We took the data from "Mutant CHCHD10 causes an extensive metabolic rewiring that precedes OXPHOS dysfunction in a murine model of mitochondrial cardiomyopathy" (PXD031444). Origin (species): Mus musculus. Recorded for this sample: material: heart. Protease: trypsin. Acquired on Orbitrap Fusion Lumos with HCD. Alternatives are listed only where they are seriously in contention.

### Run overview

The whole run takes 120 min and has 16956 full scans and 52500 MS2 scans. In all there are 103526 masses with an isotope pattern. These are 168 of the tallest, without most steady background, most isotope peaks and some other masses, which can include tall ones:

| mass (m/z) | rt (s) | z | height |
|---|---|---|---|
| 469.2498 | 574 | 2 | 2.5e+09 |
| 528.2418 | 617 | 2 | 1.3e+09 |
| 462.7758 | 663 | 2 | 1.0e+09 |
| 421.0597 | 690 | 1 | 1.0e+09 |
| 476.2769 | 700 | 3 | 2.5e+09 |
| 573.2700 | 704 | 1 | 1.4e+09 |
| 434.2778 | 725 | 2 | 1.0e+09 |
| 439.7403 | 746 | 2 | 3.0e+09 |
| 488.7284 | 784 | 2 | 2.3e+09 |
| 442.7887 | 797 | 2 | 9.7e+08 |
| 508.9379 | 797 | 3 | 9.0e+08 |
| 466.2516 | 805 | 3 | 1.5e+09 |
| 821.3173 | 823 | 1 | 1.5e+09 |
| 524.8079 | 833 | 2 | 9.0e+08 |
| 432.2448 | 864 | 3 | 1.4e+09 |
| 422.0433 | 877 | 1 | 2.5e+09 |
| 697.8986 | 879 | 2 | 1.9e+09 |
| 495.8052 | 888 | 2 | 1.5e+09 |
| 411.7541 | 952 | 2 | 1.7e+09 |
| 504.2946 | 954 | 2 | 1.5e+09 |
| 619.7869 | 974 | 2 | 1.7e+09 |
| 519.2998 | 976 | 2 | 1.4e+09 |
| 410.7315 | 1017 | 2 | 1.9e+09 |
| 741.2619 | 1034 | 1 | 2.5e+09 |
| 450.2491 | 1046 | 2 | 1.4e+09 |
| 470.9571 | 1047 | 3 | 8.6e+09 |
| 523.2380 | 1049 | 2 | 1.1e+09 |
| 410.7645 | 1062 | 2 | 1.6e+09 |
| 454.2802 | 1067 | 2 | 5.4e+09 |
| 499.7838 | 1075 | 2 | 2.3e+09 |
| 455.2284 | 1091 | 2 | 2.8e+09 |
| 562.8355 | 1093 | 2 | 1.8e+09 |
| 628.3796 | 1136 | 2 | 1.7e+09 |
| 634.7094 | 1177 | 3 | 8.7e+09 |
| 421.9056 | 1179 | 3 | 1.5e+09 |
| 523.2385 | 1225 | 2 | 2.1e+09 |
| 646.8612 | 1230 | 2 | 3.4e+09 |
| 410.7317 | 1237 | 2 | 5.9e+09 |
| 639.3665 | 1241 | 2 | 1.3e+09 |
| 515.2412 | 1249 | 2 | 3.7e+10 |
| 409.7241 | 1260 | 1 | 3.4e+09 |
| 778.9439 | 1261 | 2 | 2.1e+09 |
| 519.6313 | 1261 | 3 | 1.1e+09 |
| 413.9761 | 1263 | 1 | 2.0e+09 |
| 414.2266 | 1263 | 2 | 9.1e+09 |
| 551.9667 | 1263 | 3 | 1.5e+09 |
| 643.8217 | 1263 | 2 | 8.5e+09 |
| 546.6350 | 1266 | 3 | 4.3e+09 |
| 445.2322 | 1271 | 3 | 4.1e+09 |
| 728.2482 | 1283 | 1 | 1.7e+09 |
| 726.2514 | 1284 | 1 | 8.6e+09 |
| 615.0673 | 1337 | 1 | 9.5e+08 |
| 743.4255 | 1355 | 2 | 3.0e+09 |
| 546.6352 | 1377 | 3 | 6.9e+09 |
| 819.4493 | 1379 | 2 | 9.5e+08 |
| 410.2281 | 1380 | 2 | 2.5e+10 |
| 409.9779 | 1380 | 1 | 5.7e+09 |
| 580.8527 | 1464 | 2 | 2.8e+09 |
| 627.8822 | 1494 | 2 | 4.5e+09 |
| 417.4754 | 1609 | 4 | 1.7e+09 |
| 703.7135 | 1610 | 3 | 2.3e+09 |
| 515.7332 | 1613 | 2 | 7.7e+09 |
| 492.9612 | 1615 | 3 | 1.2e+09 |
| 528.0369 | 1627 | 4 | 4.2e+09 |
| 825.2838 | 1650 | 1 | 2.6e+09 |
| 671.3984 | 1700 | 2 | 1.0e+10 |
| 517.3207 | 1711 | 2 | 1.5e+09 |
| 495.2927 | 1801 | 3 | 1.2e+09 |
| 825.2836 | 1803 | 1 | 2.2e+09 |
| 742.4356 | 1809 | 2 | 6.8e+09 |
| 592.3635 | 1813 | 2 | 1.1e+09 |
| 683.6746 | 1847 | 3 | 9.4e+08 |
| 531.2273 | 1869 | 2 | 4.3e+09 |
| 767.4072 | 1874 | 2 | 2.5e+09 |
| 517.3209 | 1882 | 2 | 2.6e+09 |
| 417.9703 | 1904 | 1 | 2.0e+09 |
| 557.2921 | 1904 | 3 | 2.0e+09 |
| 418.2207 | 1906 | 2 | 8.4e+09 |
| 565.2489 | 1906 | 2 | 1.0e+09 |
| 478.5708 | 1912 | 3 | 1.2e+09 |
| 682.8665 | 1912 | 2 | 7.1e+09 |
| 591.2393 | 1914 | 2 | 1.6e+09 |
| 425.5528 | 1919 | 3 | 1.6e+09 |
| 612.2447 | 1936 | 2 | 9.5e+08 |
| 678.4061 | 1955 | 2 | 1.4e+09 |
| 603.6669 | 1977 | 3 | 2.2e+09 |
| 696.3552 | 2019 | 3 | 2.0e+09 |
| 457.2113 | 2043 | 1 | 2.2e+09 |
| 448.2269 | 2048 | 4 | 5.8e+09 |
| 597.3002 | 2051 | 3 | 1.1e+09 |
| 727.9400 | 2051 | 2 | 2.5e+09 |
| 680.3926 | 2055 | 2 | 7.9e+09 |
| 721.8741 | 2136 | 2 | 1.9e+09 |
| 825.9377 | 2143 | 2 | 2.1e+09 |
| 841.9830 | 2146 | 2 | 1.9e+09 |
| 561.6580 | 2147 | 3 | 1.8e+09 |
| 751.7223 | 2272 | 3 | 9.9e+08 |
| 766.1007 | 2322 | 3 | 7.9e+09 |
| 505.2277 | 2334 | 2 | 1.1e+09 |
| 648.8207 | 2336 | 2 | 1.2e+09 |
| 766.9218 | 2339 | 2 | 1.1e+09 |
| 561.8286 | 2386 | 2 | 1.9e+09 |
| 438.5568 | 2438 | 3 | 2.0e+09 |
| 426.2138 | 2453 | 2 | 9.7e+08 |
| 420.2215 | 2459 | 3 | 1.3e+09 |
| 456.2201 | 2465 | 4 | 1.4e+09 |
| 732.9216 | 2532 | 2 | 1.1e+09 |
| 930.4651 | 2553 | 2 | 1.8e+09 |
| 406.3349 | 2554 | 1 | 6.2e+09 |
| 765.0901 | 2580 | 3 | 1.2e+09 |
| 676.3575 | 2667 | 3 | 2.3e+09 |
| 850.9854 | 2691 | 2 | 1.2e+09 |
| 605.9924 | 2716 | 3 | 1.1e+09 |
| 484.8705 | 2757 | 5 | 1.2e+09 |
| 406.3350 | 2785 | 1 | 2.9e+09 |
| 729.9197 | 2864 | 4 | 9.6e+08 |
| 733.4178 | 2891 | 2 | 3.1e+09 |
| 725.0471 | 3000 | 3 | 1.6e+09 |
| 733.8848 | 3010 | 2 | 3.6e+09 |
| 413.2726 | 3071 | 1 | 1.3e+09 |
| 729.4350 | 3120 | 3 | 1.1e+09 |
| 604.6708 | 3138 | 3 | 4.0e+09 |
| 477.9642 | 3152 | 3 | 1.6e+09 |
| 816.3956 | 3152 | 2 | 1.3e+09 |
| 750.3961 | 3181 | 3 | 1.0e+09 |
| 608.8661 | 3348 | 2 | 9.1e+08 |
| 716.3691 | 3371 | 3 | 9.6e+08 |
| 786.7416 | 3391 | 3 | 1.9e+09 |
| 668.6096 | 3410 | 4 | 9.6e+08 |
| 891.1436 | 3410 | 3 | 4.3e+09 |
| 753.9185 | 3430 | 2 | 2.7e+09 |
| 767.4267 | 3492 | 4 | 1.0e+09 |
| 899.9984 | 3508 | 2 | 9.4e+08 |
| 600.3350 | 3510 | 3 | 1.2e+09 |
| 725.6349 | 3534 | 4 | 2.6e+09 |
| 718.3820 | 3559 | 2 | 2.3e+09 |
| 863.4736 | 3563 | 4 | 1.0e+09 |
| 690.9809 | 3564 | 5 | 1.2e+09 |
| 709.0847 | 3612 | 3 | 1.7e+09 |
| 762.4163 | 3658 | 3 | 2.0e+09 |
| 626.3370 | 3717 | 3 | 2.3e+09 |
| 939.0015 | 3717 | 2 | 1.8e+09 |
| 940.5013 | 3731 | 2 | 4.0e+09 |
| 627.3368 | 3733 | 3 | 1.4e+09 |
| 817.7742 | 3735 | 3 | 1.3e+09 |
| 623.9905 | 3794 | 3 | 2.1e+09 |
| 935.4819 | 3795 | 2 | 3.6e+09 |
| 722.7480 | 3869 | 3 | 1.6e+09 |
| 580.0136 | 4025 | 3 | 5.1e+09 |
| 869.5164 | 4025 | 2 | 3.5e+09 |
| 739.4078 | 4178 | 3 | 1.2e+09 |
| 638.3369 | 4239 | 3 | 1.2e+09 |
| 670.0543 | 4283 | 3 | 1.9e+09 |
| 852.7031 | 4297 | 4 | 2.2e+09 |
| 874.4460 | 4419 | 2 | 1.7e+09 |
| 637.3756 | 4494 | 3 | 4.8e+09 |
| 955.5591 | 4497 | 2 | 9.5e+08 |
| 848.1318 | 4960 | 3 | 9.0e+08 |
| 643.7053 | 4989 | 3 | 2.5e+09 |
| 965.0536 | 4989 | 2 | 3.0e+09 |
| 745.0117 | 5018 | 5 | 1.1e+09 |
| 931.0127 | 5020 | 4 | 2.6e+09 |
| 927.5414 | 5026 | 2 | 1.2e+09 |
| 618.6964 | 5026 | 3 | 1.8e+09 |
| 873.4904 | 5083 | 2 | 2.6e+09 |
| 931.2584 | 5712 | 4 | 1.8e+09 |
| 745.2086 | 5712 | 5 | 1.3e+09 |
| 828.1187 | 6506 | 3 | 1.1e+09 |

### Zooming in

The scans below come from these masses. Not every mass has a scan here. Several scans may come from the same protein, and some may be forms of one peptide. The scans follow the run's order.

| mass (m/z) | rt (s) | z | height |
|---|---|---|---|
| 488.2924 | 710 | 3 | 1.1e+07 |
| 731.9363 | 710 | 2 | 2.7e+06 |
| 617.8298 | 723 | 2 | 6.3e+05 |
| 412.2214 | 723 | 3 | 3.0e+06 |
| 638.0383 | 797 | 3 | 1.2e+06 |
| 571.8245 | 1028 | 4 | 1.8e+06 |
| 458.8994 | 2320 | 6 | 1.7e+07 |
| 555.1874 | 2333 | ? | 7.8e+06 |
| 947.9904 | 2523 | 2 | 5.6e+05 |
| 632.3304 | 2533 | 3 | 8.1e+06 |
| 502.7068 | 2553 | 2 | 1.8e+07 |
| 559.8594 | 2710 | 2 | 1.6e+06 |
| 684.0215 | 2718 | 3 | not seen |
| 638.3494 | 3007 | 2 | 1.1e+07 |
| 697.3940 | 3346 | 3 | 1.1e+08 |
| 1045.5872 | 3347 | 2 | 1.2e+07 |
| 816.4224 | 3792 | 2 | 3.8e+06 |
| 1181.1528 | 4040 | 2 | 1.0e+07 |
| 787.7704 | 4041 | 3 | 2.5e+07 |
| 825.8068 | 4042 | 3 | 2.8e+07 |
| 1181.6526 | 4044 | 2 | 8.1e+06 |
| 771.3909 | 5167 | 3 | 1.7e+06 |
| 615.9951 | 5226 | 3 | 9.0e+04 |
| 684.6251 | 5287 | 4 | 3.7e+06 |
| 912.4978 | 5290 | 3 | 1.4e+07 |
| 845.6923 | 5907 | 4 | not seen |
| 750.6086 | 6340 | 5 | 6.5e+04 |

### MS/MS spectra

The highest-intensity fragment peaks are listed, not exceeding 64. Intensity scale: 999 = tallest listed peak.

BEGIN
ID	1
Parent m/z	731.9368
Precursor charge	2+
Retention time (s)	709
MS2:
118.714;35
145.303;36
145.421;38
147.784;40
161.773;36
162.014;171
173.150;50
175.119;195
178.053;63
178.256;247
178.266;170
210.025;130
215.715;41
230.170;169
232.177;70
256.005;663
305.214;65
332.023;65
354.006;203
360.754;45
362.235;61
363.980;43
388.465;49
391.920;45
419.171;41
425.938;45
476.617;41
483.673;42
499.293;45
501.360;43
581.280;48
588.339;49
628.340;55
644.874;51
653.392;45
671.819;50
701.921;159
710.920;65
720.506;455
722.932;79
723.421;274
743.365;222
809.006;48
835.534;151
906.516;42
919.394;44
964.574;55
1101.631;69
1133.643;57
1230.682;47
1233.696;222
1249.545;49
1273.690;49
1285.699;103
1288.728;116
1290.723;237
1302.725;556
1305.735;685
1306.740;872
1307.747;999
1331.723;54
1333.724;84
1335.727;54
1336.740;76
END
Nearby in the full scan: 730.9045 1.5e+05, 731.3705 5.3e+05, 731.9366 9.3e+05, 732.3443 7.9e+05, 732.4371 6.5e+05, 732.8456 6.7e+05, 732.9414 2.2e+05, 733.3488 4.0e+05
Peaks accounted for: y1 +R 175.12, y3 +K[TMTpro]I 720.51, y4 +D 835.53, y5 +E 964.57, y6 +H 1101.63, b1 +[TMTpro]-G 362.24, b2 +H 499.29, b3 +E 628.34, b4 +D 743.37, b5²⁺ +K[TMTpro] 588.34, b6²⁺ +I 644.87, p-H2O²⁺ 722.93, p-NH3²⁺ 723.42, whole tag 305.21
Matches:
- [TMTpro]-GHEDK[TMTpro]IR, very high, 99%
From: EH domain-containing protein 2 (Ehd2, Q8BH64)

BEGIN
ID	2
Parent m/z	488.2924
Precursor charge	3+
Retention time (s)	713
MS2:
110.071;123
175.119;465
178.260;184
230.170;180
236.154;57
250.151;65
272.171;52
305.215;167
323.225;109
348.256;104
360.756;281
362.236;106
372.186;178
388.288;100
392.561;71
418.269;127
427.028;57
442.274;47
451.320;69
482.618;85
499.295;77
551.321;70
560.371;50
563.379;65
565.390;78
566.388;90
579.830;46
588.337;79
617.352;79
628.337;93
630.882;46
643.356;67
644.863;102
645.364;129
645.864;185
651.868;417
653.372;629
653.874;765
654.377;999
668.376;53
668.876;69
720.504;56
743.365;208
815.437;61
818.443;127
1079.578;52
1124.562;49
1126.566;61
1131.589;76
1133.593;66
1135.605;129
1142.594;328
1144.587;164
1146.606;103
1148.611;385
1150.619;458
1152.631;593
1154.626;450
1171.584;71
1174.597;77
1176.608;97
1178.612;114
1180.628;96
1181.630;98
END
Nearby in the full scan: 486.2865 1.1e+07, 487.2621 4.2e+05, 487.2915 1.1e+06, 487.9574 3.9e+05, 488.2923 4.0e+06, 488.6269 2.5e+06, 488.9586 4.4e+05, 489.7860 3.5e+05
The same neutral mass as scan 1, in a different charge state and at about the same time. The peaks in common include that scan's b1, b2, b3, b4, b5²⁺, y1 and y3.
Peaks accounted for: y1 +R 175.12, y3 +K[TMTpro]I 720.50, y3²⁺ 360.76, y4²⁺ +D 418.27, y6²⁺ +HE 551.32, b1 +[TMTpro]-G 362.24, b2 +H 499.30, b2²⁺ 250.15, b3 +E 628.34, b4 +D 743.37, b4²⁺ 372.19, b5²⁺ +K[TMTpro] 588.34, b5-NH3²⁺ 579.83, p-NH3³⁺ 482.62, imm. H 110.07, whole tag 305.22
Matches:
- [TMTpro]-GHEDK[TMTpro]IR, very high, 99%
From: EH domain-containing protein 2 (Ehd2, Q8BH64)

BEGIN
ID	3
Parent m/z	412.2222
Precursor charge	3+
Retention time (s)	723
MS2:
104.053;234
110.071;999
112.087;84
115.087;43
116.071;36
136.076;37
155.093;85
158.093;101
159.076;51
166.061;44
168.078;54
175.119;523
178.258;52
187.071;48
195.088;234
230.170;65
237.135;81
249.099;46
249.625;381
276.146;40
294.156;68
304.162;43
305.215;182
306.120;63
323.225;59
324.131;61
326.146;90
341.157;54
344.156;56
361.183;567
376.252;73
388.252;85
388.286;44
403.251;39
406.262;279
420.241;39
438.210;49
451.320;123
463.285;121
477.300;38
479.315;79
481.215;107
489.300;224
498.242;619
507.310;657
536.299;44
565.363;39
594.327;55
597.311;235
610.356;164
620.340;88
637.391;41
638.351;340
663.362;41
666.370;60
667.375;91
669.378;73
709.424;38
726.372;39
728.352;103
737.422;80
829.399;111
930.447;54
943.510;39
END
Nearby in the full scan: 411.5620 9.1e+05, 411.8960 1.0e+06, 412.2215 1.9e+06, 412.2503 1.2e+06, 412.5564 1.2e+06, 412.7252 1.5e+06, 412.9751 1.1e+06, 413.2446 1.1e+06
Peaks accounted for: y1 +R 175.12, y2 +E 304.16, y3 +G 361.18, y4 +H 498.24, y4²⁺ 249.63, y5 +V 597.31, y6 +M 728.35, y7 +T 829.40, b1 +[TMTpro]-T 406.26, b2 +T 507.31, b3 +M 638.35, b4 +V 737.42, y1-NH3 158.09, y3-NH3 344.16, y4-NH3 481.22, b2-H2O 489.30, b3-H2O 620.34, a2 479.32, a3 610.36, a4 709.42, internal-GE-CO 159.08, internal-GE 187.07, internal-HG 195.09, internal-VH 237.14, internal-VHG 294.16, internal-HGE-H2O 306.12, internal-HGE 324.13, imm. M 104.05, imm. H 110.07, imm. R-NH3 112.09, whole tag 305.22
Matches:
- [TMTpro]-TTMVHGER, very high, 99%
From: Isoform 3 of Ankyrin-2 (Ank2, Q8C8R3-3) (or a close relative)

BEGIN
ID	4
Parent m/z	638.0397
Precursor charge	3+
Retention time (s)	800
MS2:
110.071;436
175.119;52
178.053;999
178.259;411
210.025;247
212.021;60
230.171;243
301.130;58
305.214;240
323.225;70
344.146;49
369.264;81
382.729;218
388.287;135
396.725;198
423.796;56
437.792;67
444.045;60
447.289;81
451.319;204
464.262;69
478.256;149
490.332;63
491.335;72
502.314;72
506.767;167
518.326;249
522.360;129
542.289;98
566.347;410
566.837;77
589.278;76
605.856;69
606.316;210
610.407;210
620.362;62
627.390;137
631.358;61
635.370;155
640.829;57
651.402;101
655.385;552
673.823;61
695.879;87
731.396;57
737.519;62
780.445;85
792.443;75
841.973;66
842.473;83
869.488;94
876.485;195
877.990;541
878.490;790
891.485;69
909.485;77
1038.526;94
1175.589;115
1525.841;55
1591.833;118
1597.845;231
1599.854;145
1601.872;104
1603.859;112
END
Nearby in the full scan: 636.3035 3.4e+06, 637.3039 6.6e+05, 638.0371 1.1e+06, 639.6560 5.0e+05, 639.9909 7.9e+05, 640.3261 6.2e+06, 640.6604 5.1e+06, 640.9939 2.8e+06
Peaks accounted for: y1 +K[TMTpro] 451.32, y2 +A 522.36, y3 +E 651.40, y4 +E 780.45, y5 +E 909.49, y6 +E 1038.53, y7 +H 1175.59, b1 +[TMTpro]-K[TMTpro] 737.52, b1²⁺ 369.26, b2²⁺ +H 437.79, b3²⁺ +E 502.31, b4²⁺ +E 566.84, b5²⁺ +E 631.36, b6²⁺ +E 695.88, b7²⁺ +A 731.40, y5-H2O 891.49, imm. H 110.07, whole tag 305.21
Matches:
- [TMTpro]-K[TMTpro]HEEEEAK[TMTpro], very high, 99%
From: Proteasome subunit alpha type-4 (Psma4, Q9R1P0)

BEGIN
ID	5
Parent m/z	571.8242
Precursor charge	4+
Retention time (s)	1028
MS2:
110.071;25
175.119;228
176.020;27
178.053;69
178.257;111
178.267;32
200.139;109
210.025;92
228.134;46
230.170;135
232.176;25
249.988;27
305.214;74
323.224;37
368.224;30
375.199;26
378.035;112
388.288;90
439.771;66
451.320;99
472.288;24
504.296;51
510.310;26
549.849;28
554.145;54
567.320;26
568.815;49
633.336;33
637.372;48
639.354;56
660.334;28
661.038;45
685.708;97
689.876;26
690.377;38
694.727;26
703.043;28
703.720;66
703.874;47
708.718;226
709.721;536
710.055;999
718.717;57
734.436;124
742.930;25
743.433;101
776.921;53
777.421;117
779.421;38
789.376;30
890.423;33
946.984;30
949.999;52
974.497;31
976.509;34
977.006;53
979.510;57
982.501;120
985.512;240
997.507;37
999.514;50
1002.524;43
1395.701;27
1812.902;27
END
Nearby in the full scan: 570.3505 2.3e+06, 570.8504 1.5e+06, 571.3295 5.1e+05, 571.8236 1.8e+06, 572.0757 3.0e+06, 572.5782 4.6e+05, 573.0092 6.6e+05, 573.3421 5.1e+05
Peaks accounted for: y1 +R 175.12, y3 +AE 375.20, y5²⁺ +AK[TMTpro] 439.77, y6²⁺ +E 504.30, y7²⁺ +E 568.82, y8²⁺ +E 633.34, b3²⁺ +[TMTpro]-K[TMTpro]H[Oxidation]E 510.31, b5²⁺ +EE 639.35, b6²⁺ +E 703.87, b9³⁺ +AK[TMTpro]A 661.04, p-H2O⁴⁺ 567.32, imm. H 110.07, whole tag 305.21
Matches:
- [TMTpro]-K[TMTpro]H[Oxidation]EEEEAK[TMTpro]AER, low, 40%
From: Proteasome subunit alpha type-4 (Psma4, Q9R1P0), if the peptide is right

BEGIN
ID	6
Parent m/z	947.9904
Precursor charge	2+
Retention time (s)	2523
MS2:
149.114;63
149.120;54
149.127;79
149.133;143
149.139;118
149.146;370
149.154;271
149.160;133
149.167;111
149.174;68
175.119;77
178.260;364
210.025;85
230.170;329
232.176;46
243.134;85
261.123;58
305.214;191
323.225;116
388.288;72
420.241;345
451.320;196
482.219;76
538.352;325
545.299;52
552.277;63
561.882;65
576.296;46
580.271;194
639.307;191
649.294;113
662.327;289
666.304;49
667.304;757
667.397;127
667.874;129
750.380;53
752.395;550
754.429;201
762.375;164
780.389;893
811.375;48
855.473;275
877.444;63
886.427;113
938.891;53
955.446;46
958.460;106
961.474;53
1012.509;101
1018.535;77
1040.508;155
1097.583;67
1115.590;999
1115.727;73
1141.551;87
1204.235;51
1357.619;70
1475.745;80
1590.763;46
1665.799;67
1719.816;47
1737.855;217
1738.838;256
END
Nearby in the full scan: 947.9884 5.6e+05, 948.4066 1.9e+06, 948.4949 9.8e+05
Peaks accounted for: y1 +K[TMTpro] 451.32, y2 +S 538.35, y3 +E 667.40, y4 +S 754.43, y5 +T 855.47, y6 +Y 1018.54, y7 +P 1115.59, y10 +C[Carbamidomethyl]SL 1475.75, b1 +[TMTpro]-D 420.24, b2 +C[Carbamidomethyl] 580.27, b3 +S 667.30, b4 +L 780.39, b5 +P 877.44, b6 +Y 1040.51, b7 +T 1141.55, b9 +SE 1357.62, y7-H2O 1097.58, b3-H2O 649.29, b4-H2O 762.38, a2 552.28, a3 639.31, a4 752.40, a6 1012.51, internal-PY 261.12, whole tag 305.21
Matches:
- [TMTpro]-DC[Carbamidomethyl]SLPYTSESK[TMTpro], very high, 99%
From: Isoform C of Fibulin-1 (Fbln1, Q08879-2) (or a close relative)

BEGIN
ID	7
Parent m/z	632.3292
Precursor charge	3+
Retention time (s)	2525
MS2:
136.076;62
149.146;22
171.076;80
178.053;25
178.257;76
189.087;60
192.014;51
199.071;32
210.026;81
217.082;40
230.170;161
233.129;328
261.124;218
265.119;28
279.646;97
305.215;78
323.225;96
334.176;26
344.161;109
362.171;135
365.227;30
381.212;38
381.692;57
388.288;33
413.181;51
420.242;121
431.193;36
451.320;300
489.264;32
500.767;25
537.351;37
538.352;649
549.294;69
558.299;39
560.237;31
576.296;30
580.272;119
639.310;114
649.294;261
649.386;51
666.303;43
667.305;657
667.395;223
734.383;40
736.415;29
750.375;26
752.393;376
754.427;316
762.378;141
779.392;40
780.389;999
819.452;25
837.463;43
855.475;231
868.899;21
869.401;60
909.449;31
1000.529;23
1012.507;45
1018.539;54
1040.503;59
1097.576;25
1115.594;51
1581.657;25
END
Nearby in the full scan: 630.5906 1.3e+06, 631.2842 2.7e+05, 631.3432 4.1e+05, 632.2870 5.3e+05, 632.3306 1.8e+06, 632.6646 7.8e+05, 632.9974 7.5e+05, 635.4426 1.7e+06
The same neutral mass as scan 6, at another charge and at about the same time. Recurring here: that scan's b6, y1, y2, y3, y4, y5, y6 and y7.
Peaks accounted for: y1 +K[TMTpro] 451.32, y2 +S 538.35, y3 +E 667.40, y4 +S 754.43, y5 +T 855.48, y6 +Y 1018.54, y7 +P 1115.59, y7²⁺ 558.30, b1 +[TMTpro]-D 420.24, b2 +C[Carbamidomethyl] 580.27, b3 +S 667.31, b4 +L 780.39, b6 +PY 1040.50, y3-H2O 649.39, y4-H2O 736.42, y5-H2O 837.46, y6-H2O 1000.53, y6-H2O²⁺ 500.77, y7-H2O 1097.58, y7-H2O²⁺ 549.29, b3-H2O 649.29, b4-H2O 762.38, a3 639.31, a4 752.39, a6 1012.51, internal-TS-H2O 171.08, internal-TS 189.09, internal-SE-H2O 199.07, internal-SE 217.08, internal-PY-CO 233.13, internal-PY 261.12, internal-YT 265.12, internal-PYT-H2O 344.16, internal-PYT 362.17, imm. Y 136.08, whole tag 305.22
Matches:
- [TMTpro]-DC[Carbamidomethyl]SLPYTSESK[TMTpro], very high, 99%
From: Isoform C of Fibulin-1 (Fbln1, Q08879-2) (or a close relative)

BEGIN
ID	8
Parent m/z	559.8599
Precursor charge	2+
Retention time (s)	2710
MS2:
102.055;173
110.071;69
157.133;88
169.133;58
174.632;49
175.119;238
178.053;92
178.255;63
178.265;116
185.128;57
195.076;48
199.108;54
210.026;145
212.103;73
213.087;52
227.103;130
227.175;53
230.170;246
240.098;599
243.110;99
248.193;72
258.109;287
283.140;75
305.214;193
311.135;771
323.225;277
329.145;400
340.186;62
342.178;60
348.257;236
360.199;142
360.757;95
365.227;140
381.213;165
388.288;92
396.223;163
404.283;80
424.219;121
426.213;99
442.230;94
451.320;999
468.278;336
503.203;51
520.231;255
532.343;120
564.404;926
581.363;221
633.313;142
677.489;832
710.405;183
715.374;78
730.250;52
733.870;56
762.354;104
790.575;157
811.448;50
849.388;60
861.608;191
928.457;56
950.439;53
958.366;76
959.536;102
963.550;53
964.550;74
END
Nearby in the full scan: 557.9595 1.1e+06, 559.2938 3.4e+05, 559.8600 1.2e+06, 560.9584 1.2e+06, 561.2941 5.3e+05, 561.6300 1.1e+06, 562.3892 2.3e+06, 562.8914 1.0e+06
Peaks accounted for: y1 +K[TMTpro] 451.32, y2 +L 564.40, y3 +L 677.49, y4 +I 790.58, y5 +A 861.61, b2 +EQ 258.11, b3 +A 329.15, b4 +I 442.23, b2-H2O 240.10, b3-H2O 311.14, b4-H2O 424.22, a1 102.06, internal-AI-CO 157.13, internal-AI 185.13, internal-IL 227.18, whole tag 305.21
Matches:
- EQAILLK[TMTpro], low, 50%
- EQALLIK[TMTpro], low, 50%
Leucine and isoleucine cannot be told apart here.
From: Complement component C9 (C9, P06683) (or a close relative)

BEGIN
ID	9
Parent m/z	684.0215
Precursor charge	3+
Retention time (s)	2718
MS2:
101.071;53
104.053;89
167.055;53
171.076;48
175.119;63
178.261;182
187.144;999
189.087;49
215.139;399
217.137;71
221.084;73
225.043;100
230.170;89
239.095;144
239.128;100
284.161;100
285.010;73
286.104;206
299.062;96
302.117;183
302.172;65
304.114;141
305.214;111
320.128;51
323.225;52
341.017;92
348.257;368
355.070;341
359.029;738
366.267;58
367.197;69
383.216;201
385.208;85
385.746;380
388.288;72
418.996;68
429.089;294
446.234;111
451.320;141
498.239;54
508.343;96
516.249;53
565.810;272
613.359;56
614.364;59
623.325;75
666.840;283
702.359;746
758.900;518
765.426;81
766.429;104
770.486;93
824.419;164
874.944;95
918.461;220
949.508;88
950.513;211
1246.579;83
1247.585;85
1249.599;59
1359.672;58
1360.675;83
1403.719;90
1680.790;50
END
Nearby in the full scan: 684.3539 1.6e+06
Peaks accounted for: y1 +K[TMTpro] 451.32, y3 +YR 770.49, y3²⁺ 385.75, y7²⁺ 565.81, y8²⁺ +D 623.33, y9²⁺ +S 666.84, y10 +A 1403.72, y10²⁺ 702.36, y11²⁺ +I 758.90, y12²⁺ +M 824.42, y13²⁺ +T 874.94, y14²⁺ +S 918.46, b2 +TL 215.14, b3 +S 302.17, b3-H2O 284.16, b4-H2O 385.21, b5-H2O 516.25, a2 187.14, internal-ST-H2O 171.08, internal-ST 189.09, internal-SDT-H2O 286.10, internal-STM-H2O 302.12, internal-SDT 304.11, internal-STM 320.13, imm. M 104.05, whole tag 305.21
Matches:
- TLSTMIASDTSGDYRK[TMTpro], very high, 99%
From: Annexin A7 (Anxa7, Q07076)

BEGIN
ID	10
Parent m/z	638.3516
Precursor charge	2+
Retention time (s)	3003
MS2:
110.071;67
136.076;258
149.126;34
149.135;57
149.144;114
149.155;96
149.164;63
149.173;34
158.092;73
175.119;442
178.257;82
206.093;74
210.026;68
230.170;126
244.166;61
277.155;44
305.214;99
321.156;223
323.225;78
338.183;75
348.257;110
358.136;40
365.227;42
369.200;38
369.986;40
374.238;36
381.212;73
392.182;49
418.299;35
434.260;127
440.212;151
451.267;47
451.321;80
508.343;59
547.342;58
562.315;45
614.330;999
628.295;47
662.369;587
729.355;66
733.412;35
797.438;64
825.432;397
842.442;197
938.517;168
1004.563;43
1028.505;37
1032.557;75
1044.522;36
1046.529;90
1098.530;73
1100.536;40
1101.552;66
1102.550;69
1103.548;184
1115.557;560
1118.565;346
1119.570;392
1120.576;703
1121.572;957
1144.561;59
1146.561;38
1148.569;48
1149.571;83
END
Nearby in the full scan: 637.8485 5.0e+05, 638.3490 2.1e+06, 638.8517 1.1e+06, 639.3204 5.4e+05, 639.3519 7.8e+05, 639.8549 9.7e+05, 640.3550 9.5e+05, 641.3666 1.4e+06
Peaks accounted for: y1 +R 175.12, y2 +Y 338.18, y3 +I 451.27, y4 +Y 614.33, y5 +D 729.36, y6 +I 842.44, b1 +[TMTpro]-E 434.26, b2 +I 547.34, b3 +D 662.37, b4 +Y 825.43, b5 +I 938.52, y1-NH3 158.09, y2-NH3 321.16, a4 797.44, internal-IDY 392.18, imm. Y 136.08, whole tag 305.21
Matches:
- [TMTpro]-EIDYIYR, very high, 99%
From: Complex I assembly factor TIMMDC1, mitochondrial (Timmdc1, Q8BUY5)

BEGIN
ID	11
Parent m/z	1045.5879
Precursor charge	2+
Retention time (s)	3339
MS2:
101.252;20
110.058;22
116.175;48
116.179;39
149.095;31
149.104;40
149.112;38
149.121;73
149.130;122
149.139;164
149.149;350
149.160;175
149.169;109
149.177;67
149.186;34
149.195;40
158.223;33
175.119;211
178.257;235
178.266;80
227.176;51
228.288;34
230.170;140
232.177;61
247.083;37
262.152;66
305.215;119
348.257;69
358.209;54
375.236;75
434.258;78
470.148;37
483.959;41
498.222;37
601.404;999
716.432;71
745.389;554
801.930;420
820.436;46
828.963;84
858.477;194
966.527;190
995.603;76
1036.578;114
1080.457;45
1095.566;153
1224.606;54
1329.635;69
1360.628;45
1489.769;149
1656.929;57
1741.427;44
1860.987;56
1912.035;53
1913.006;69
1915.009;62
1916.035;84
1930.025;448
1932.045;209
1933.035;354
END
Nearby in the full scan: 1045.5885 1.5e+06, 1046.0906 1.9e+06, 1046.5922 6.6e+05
Peaks accounted for: y1 +R 175.12, y2 +S 262.15, y3 +L 375.24, y5 +LI 601.40, y6 +D 716.43, y8 +SY 966.53, y9 +E 1095.57, y10 +E 1224.61, y11 +K[TMTpro] 1656.93, y11²⁺ 828.96, b1 +[TMTpro]-E 434.26, b3 +K[TMTpro]E 995.60, b7 1489.77, b7²⁺ 745.39, b8²⁺ +L 801.93, b9²⁺ +I 858.48, y3-NH3 358.21, p-H2O²⁺ 1036.58, internal-LI 227.18, whole tag 305.22
Matches:
- [TMTpro]-EK[TMTpro]EESYDLILSR, very high, 99%
From: Glutathione S-transferase A4 (Gsta4, P24472)

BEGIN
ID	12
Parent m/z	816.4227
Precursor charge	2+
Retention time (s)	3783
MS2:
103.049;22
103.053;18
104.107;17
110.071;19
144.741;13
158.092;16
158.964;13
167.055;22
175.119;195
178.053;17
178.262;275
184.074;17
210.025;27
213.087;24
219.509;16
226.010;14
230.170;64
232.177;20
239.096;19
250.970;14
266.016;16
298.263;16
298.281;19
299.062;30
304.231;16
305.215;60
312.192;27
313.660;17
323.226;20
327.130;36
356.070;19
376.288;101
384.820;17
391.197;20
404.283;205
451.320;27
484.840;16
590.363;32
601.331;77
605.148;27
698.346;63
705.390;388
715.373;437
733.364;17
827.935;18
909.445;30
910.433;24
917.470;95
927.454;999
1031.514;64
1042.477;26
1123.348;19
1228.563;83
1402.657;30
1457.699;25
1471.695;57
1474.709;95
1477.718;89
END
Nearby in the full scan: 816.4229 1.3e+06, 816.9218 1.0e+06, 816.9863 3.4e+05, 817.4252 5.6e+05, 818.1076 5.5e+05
Peaks accounted for: y1 +R 175.12, y3 +TD 391.20, y5 +PL 601.33, y6 +N 715.37, y8 +PD 927.45, y9 +D 1042.48, y10 +W 1228.56, b1 +[TMTpro]-V 404.28, b2 +W 590.36, b3 +D 705.39, b5 +PD 917.47, b6 +N 1031.51, y1-NH3 158.09, y6-NH3 698.35, y8-H2O 909.45, y8-NH3 910.43, a1 376.29, internal-DP 213.09, internal-PLT 312.19, internal-PDN 327.13, whole tag 305.22
Matches:
- [TMTpro]-VWDPDNPLTDR, very high, 99%
From: Metastasis-associated protein MTA2 (Mta2, Q9R190)

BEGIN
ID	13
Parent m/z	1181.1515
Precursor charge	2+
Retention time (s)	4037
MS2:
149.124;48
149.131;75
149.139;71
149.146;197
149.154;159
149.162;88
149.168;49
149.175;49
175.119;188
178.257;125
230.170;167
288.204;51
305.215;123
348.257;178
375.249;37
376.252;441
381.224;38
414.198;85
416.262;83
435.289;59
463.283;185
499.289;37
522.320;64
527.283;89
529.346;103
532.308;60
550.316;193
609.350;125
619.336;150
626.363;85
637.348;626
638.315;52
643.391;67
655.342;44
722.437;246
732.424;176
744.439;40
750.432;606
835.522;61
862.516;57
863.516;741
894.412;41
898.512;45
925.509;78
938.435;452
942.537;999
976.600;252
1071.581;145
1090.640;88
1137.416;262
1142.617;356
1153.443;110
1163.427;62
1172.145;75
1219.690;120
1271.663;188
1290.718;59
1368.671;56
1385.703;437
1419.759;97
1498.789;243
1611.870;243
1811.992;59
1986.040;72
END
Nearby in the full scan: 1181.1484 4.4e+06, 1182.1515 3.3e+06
Peaks accounted for: y1 +R 175.12, y2 +I 288.20, y3 +Q 416.26, y4 +I 529.35, y5 +N 643.39, y6 +T 744.44, y8 +PT 942.54, y9 +E 1071.58, y10 +A 1142.62, y11 +E 1271.66, y12 +N 1385.70, y13 +I 1498.79, y14 +L 1611.87, y16 +SI 1811.99, y18 +SS 1986.04, b1 +[TMTpro]-A 376.25, b2 +S 463.28, b3 +S 550.32, b4 +S 637.35, b5 +I 750.43, b6 +L 863.52, b7 +I 976.60, b8 +N 1090.64, b9 +E 1219.69, b10 +A 1290.72, b11 +E 1419.76, y5-NH3 626.36, y8-NH3 925.51, y9-H2O²⁺ 527.28, y12-NH3 1368.67, b3-H2O 532.31, b4-H2O 619.34, b5-H2O 732.42, a1 348.26, a2 435.29, a3 522.32, a4 609.35, a5 722.44, a6 835.52, p-H2O²⁺ 1172.15, internal-PTTN 414.20, internal-PTTNIQ 655.34, whole tag 305.22
Matches:
- [TMTpro]-ASSSILINEAEPTTNIQIR, very high, 99%
From: NSFL1 cofactor p47 (Nsfl1c, Q9CZ44)

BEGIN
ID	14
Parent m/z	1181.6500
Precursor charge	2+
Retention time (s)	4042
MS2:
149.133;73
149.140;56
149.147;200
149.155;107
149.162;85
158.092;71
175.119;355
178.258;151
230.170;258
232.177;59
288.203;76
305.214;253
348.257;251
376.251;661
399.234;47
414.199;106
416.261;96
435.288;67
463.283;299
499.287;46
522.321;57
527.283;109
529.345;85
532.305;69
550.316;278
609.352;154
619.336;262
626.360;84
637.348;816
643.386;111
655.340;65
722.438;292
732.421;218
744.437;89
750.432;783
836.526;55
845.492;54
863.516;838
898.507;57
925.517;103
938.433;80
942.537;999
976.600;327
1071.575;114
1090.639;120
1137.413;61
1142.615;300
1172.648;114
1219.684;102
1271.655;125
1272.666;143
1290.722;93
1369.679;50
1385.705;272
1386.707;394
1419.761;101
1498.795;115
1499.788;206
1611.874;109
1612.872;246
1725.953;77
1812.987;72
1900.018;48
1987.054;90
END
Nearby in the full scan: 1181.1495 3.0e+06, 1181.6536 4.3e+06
Peaks accounted for: y1 +R 175.12, y2 +I 288.20, y3 +Q 416.26, y4 +I 529.35, y5 +N 643.39, y6 +T 744.44, y7 +T 845.49, y8 +P 942.54, y9 +E 1071.58, y10 +A 1142.62, y11 +E 1271.66, y12 +N 1385.71, y13 +I 1498.80, y14 +L 1611.87, b1 +[TMTpro]-A 376.25, b2 +S 463.28, b3 +S 550.32, b4 +S 637.35, b5 +I 750.43, b6 +L 863.52, b7 +I 976.60, b8 +N 1090.64, b9 +E 1219.68, b10 +A 1290.72, b11 +E 1419.76, y1-NH3 158.09, y3-NH3 399.23, y5-NH3 626.36, y8-NH3 925.52, y9-H2O²⁺ 527.28, b3-H2O 532.31, b4-H2O 619.34, b5-H2O 732.42, b12-NH3 1499.79, a1 348.26, a2 435.29, a3 522.32, a4 609.35, a5 722.44, p-NH3²⁺ 1172.65, internal-PTTN 414.20, internal-PTTNIQ 655.34, whole tag 305.21, y11 iso1 1272.67, y12 iso1 1386.71, y14 iso1 1612.87
Matches:
- [TMTpro]-ASSSILINEAEPTTNIQIR as its M+1 isotope, high, 90%
From: NSFL1 cofactor p47 (Nsfl1c, Q9CZ44)

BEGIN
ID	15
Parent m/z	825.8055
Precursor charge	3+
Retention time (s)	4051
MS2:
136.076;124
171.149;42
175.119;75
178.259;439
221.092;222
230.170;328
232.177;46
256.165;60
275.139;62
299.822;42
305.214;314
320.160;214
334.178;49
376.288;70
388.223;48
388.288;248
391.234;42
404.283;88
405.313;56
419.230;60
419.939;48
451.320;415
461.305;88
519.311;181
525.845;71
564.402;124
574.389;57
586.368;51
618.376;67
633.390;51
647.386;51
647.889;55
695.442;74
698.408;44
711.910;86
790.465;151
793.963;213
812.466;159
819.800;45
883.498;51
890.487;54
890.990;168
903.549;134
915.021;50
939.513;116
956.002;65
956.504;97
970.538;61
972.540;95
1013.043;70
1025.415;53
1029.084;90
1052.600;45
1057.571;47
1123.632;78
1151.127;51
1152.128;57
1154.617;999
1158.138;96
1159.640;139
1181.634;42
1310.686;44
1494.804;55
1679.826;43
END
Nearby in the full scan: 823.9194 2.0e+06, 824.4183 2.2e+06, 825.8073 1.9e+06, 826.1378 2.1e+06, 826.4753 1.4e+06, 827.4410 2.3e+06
Peaks accounted for: y1 +R 175.12, y5 586.37, y7 +PE 812.47, y8 +A 883.50, y9 +S 970.54, y10 +S 1057.57, y11 +P 1154.62, y12²⁺ +K[TMTpro] 793.96, y14²⁺ +EI 915.02, y15²⁺ +D 972.54, y16²⁺ +L 1029.08, b2 +YG 221.09, b3 +V 320.16, b4 +V 419.23, b19²⁺ 1151.13, a4 391.23, p-H2O³⁺ 819.80, internal-GVV 256.17, internal-DEIK[TMTpro] 790.47, imm. Y 136.08, whole tag 305.21
Matches:
- YGVVLDEIK[TMTpro]PSSAPELQAVR, high, 90%
From: Coatomer subunit epsilon (Cope, O89079)

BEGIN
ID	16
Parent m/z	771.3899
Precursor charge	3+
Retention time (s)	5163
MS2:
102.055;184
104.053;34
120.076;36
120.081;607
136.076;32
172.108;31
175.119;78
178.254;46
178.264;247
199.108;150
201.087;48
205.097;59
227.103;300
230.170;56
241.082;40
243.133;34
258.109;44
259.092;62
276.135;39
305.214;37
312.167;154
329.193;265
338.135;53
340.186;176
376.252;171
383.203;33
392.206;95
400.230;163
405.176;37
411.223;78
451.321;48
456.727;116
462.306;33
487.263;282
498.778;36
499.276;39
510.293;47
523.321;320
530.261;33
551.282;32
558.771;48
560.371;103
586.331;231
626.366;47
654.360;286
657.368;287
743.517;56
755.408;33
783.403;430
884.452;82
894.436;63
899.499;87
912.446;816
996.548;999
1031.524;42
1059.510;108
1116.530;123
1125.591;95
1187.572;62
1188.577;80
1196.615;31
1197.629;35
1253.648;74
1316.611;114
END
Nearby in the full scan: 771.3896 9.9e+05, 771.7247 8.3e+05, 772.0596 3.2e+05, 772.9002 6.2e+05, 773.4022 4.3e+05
Peaks accounted for: y1 +R 175.12, y3 +PG 329.19, y4 +A 400.23, y5 +S 487.26, y6 +V 586.33, y7 +A 657.37, y9 +EL 899.50, y10 +P 996.55, y10²⁺ 498.78, y11 +E 1125.59, y13 +GA 1253.65, b1 +[TMTpro]-A 376.25, b2 +F 523.32, b3 +M 654.36, b4 +E 783.40, b5 +E 912.45, b6 +F 1059.51, b7 +G 1116.53, b8 +A 1187.57, b9 +E 1316.61, y3-NH3 312.17, y4-NH3 383.20, b5-H2O 894.44, a3 626.37, a4 755.41, a5 884.45, a6 1031.52, internal-EP-CO 199.11, internal-AE 201.09, internal-FG 205.10, internal-EP 227.10, internal-EE-H2O 241.08, internal-EL 243.13, internal-GAE 258.11, internal-EE 259.09, internal-FGA 276.14, internal-PEL 340.19, internal-EFGA 405.18, internal-PELA 411.22, internal-PELAV 510.29, imm. E 102.06, imm. M 104.05, imm. F 120.08, whole tag 305.21, y10²⁺ iso1 499.28, b8 iso1 1188.58
Matches:
- [TMTpro]-AFMEEFGAEPELAVSAPGR, very high, 99%
From: Galactokinase (Galk1, Q9R0N0)

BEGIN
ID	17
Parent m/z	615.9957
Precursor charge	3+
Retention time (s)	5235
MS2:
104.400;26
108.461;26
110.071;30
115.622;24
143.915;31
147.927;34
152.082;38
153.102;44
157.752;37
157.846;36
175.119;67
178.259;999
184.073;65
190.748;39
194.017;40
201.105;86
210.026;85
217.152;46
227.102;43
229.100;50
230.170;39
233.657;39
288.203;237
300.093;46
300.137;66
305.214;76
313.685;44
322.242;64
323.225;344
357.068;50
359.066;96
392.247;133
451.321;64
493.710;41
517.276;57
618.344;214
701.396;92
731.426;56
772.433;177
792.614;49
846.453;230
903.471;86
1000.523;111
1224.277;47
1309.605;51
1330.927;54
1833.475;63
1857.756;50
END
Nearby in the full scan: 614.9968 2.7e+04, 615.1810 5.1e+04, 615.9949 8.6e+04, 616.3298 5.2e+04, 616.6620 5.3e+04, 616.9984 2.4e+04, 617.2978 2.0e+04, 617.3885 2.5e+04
Peaks accounted for: y1 +R 175.12, y2 +I 288.20, y4 +ND 517.28, y6 +AL 701.40, y7 +A 772.43, y8 +M 903.47, y9 +P 1000.52, b1 +[TMTpro]-S 392.25, b3 +PE 618.34, b4 +L 731.43, b5 +D 846.45, internal-PMA 300.14, whole tag 305.21
Matches:
- [TMTpro]-SPELDPMAALNDIR, very high, 99%
From: N-chimaerin (Chn1, Q91V57)

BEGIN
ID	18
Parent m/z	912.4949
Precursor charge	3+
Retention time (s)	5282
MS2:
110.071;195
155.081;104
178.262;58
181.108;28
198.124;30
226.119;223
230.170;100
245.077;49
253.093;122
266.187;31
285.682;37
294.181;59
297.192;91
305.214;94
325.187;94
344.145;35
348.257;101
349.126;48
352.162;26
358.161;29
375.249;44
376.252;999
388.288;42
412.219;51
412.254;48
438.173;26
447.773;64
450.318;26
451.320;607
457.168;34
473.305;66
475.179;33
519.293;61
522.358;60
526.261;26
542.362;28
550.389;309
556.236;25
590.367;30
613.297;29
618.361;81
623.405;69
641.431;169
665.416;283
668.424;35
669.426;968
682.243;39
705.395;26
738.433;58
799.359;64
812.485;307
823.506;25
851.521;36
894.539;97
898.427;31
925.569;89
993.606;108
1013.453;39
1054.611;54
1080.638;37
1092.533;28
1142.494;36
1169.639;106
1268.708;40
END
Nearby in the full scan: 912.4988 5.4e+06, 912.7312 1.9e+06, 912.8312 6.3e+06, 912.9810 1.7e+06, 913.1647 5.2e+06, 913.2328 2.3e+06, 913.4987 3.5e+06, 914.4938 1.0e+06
Peaks accounted for: y1 +K[TMTpro] 451.32, y2 +V 550.39, y3 +D 665.42, y4 +F 812.49, y5 +L 925.57, y6 +E 1054.61, y7 +D 1169.64, y8 +V 1268.71, b1 +[TMTpro]-A 376.25, b2 +P 473.31, b4 +PV 669.43, b6 +PG 823.51, b7 +A 894.54, b8 +V 993.61, b9 +S 1080.64, y6-NH3²⁺ 519.29, a1 348.26, a3 542.36, a4 641.43, internal-PG 155.08, internal-PGA 226.12, internal-DE 245.08, internal-PPV 294.18, internal-VPGA 325.19, internal-EVD 344.15, internal-DEL 358.16, internal-PGAVS 412.22, whole tag 305.21
Matches:
- [TMTpro]-APPVPGAVSGGSGEVDELFDVK[TMTpro], very high, 99%
From: Coatomer subunit epsilon (Cope, O89079)

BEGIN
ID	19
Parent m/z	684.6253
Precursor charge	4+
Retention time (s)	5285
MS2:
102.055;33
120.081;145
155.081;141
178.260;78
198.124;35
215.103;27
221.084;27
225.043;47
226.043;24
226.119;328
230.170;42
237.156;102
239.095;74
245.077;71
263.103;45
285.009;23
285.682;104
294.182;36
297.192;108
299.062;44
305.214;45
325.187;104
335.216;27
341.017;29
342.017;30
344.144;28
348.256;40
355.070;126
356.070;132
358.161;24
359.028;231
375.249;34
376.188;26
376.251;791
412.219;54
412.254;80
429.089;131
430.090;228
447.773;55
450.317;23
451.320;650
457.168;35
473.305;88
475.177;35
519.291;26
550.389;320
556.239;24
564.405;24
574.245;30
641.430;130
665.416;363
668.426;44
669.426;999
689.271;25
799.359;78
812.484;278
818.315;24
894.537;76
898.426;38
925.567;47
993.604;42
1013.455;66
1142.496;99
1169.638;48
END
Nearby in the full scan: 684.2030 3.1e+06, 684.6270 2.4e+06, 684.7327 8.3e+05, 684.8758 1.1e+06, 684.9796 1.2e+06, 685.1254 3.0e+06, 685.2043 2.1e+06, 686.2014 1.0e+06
Same neutral mass as scan 18, at another charge and at about the same time. Shared peaks include that scan's b7, b8, y1, y2, y3, y4, y5 and y7.
Peaks accounted for: y1 +K[TMTpro] 451.32, y2 +V 550.39, y3 +D 665.42, y4 +F 812.48, y5 +L 925.57, y7 +DE 1169.64, b1 +[TMTpro]-A 376.25, b2 +P 473.31, b4 +PV 669.43, b7 +PGA 894.54, b8 +V 993.60, y6-NH3²⁺ 519.29, a1 348.26, a4 641.43, internal-PG 155.08, internal-VD 215.10, internal-PGA 226.12, internal-DE 245.08, internal-FD 263.10, internal-PPV 294.18, internal-VPGA 325.19, internal-EVD 344.14, internal-DEL 358.16, internal-LFD 376.19, internal-PGAVS 412.22, imm. E 102.06, imm. F 120.08, whole tag 305.21
Matches:
- [TMTpro]-APPVPGAVSGGSGEVDELFDVK[TMTpro], very high, 99%
From: Coatomer subunit epsilon (Cope, O89079)

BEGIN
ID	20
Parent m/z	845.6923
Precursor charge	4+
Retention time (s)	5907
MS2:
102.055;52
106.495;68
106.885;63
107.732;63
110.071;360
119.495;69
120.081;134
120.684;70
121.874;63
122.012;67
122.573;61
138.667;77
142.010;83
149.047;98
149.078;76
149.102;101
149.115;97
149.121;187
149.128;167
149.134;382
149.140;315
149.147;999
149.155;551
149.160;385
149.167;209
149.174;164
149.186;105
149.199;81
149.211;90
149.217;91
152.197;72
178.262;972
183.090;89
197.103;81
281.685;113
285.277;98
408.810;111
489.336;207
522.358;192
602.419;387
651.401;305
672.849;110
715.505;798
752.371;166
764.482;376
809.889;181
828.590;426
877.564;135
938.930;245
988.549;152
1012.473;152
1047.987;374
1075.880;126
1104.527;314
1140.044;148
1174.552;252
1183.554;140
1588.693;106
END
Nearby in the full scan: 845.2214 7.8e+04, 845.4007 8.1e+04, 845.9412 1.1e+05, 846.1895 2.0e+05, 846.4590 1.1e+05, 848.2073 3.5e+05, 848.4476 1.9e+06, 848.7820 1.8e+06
Peaks accounted for: y2 +AK[TMTpro] 522.36, y3 +E 651.40, y4 +I 764.48, y5 +L 877.56, b11²⁺ 752.37, b12²⁺ +D 809.89, b14²⁺ +EE 938.93, b15²⁺ +F 1012.47, b16²⁺ +A 1047.99, b17²⁺ +L 1104.53, b18²⁺ +A 1140.04, b19²⁺ +S 1183.55, b19-H2O²⁺ 1174.55, imm. E 102.06, imm. H 110.07, imm. F 120.08
Matches:
- [TMTpro]-LSD[Dehydrated]VDRDGMLDDEEFALASHLIEAK[TMTpro], very low, 20%
- [TMTpro]-LSDVD[Dehydrated]RDGMLDDEEFALASHLIEAK[TMTpro], very low, 20%
- [TMTpro]-LSDVDRD[Dehydrated]GMLDDEEFALASHLIEAK[TMTpro], very low, 20%
- [TMTpro]-LSDVDRDGMLD[Dehydrated]DEEFALASHLIEAK[TMTpro], very low, 20%
The doubt is over which residue is modified.
From: EH domain-containing protein 2 (Ehd2, Q8BH64), if the peptide is right

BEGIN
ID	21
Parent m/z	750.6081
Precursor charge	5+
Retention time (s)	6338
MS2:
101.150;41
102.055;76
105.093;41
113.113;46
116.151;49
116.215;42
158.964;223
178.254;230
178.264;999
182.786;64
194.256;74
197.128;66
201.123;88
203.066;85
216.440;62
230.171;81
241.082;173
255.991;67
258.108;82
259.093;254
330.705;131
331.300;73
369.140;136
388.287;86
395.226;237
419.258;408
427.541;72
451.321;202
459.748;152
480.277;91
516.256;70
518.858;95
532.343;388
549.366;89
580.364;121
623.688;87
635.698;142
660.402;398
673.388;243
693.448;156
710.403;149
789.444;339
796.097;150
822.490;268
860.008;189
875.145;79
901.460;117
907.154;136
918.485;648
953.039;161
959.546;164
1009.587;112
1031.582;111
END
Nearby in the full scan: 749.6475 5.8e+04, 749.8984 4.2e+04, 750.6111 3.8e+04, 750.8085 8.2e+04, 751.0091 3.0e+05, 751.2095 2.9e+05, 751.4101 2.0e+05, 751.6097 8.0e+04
Peaks accounted for: -
Matches: not identified

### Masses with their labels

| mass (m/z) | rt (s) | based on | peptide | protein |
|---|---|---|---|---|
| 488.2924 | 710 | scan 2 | [TMTpro]-GHEDK[TMTpro]IR | Ehd2 |
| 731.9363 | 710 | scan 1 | [TMTpro]-GHEDK[TMTpro]IR | Ehd2 |
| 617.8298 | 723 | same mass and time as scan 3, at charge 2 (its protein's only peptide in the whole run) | [TMTpro]-TTMVHGER | Ank2 (or a close relative) (rests on one peptide) |
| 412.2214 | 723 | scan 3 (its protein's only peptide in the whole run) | [TMTpro]-TTMVHGER | Ank2 (or a close relative) (rests on one peptide) |
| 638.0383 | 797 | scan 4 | [TMTpro]-K[TMTpro]HEEEEAK[TMTpro] | Psma4 |
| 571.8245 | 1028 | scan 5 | [TMTpro]-K[TMTpro]H[Oxidation]EEEEAK[TMTpro]AER (only a guess) | Psma4, if the peptide is right |
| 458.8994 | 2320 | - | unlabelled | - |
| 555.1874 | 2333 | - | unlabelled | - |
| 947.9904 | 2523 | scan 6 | [TMTpro]-DC[Carbamidomethyl]SLPYTSESK[TMTpro] | Fbln1 (or a close relative) |
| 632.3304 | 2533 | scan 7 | [TMTpro]-DC[Carbamidomethyl]SLPYTSESK[TMTpro] | Fbln1 (or a close relative) |
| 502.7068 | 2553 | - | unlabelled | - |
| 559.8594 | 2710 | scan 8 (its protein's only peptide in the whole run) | EQAILLK[TMTpro] (I or L uncertain) | C9 (or a close relative) (rests on one peptide) |
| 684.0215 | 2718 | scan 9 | TLSTMIASDTSGDYRK[TMTpro] | Anxa7 |
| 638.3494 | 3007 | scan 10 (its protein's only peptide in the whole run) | [TMTpro]-EIDYIYR | Timmdc1 (rests on one peptide) |
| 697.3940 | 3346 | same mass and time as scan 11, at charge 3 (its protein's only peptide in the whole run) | [TMTpro]-EK[TMTpro]EESYDLILSR | Gsta4 (rests on one peptide) |
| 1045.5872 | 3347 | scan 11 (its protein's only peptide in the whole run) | [TMTpro]-EK[TMTpro]EESYDLILSR | Gsta4 (rests on one peptide) |
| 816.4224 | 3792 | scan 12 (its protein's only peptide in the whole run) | [TMTpro]-VWDPDNPLTDR | Mta2 (rests on one peptide) |
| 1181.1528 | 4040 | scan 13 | [TMTpro]-ASSSILINEAEPTTNIQIR | Nsfl1c |
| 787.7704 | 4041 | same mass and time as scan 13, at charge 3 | [TMTpro]-ASSSILINEAEPTTNIQIR | Nsfl1c |
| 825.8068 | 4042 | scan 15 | YGVVLDEIK[TMTpro]PSSAPELQAVR | Cope |
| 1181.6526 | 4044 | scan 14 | [TMTpro]-ASSSILINEAEPTTNIQIR as its M+1 isotope | Nsfl1c |
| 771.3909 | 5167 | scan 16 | [TMTpro]-AFMEEFGAEPELAVSAPGR | Galk1 |
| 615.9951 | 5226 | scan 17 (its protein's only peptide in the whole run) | [TMTpro]-SPELDPMAALNDIR | Chn1 (rests on one peptide) |
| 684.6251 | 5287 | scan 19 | [TMTpro]-APPVPGAVSGGSGEVDELFDVK[TMTpro] | Cope |
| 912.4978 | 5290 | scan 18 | [TMTpro]-APPVPGAVSGGSGEVDELFDVK[TMTpro] | Cope |
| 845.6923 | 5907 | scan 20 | [TMTpro]-LSD[Dehydrated]VDRDGMLDDEEFALASHLIEAK[TMTpro] (only a guess) | Ehd2, if the peptide is right |
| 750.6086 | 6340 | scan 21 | unlabelled | - |

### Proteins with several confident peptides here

- Scans 15, 18 and 19: 2 peptides of Coatomer subunit epsilon (Cope, O89079). These scans cover residues 2-23 and 66-85 of its 308 residues.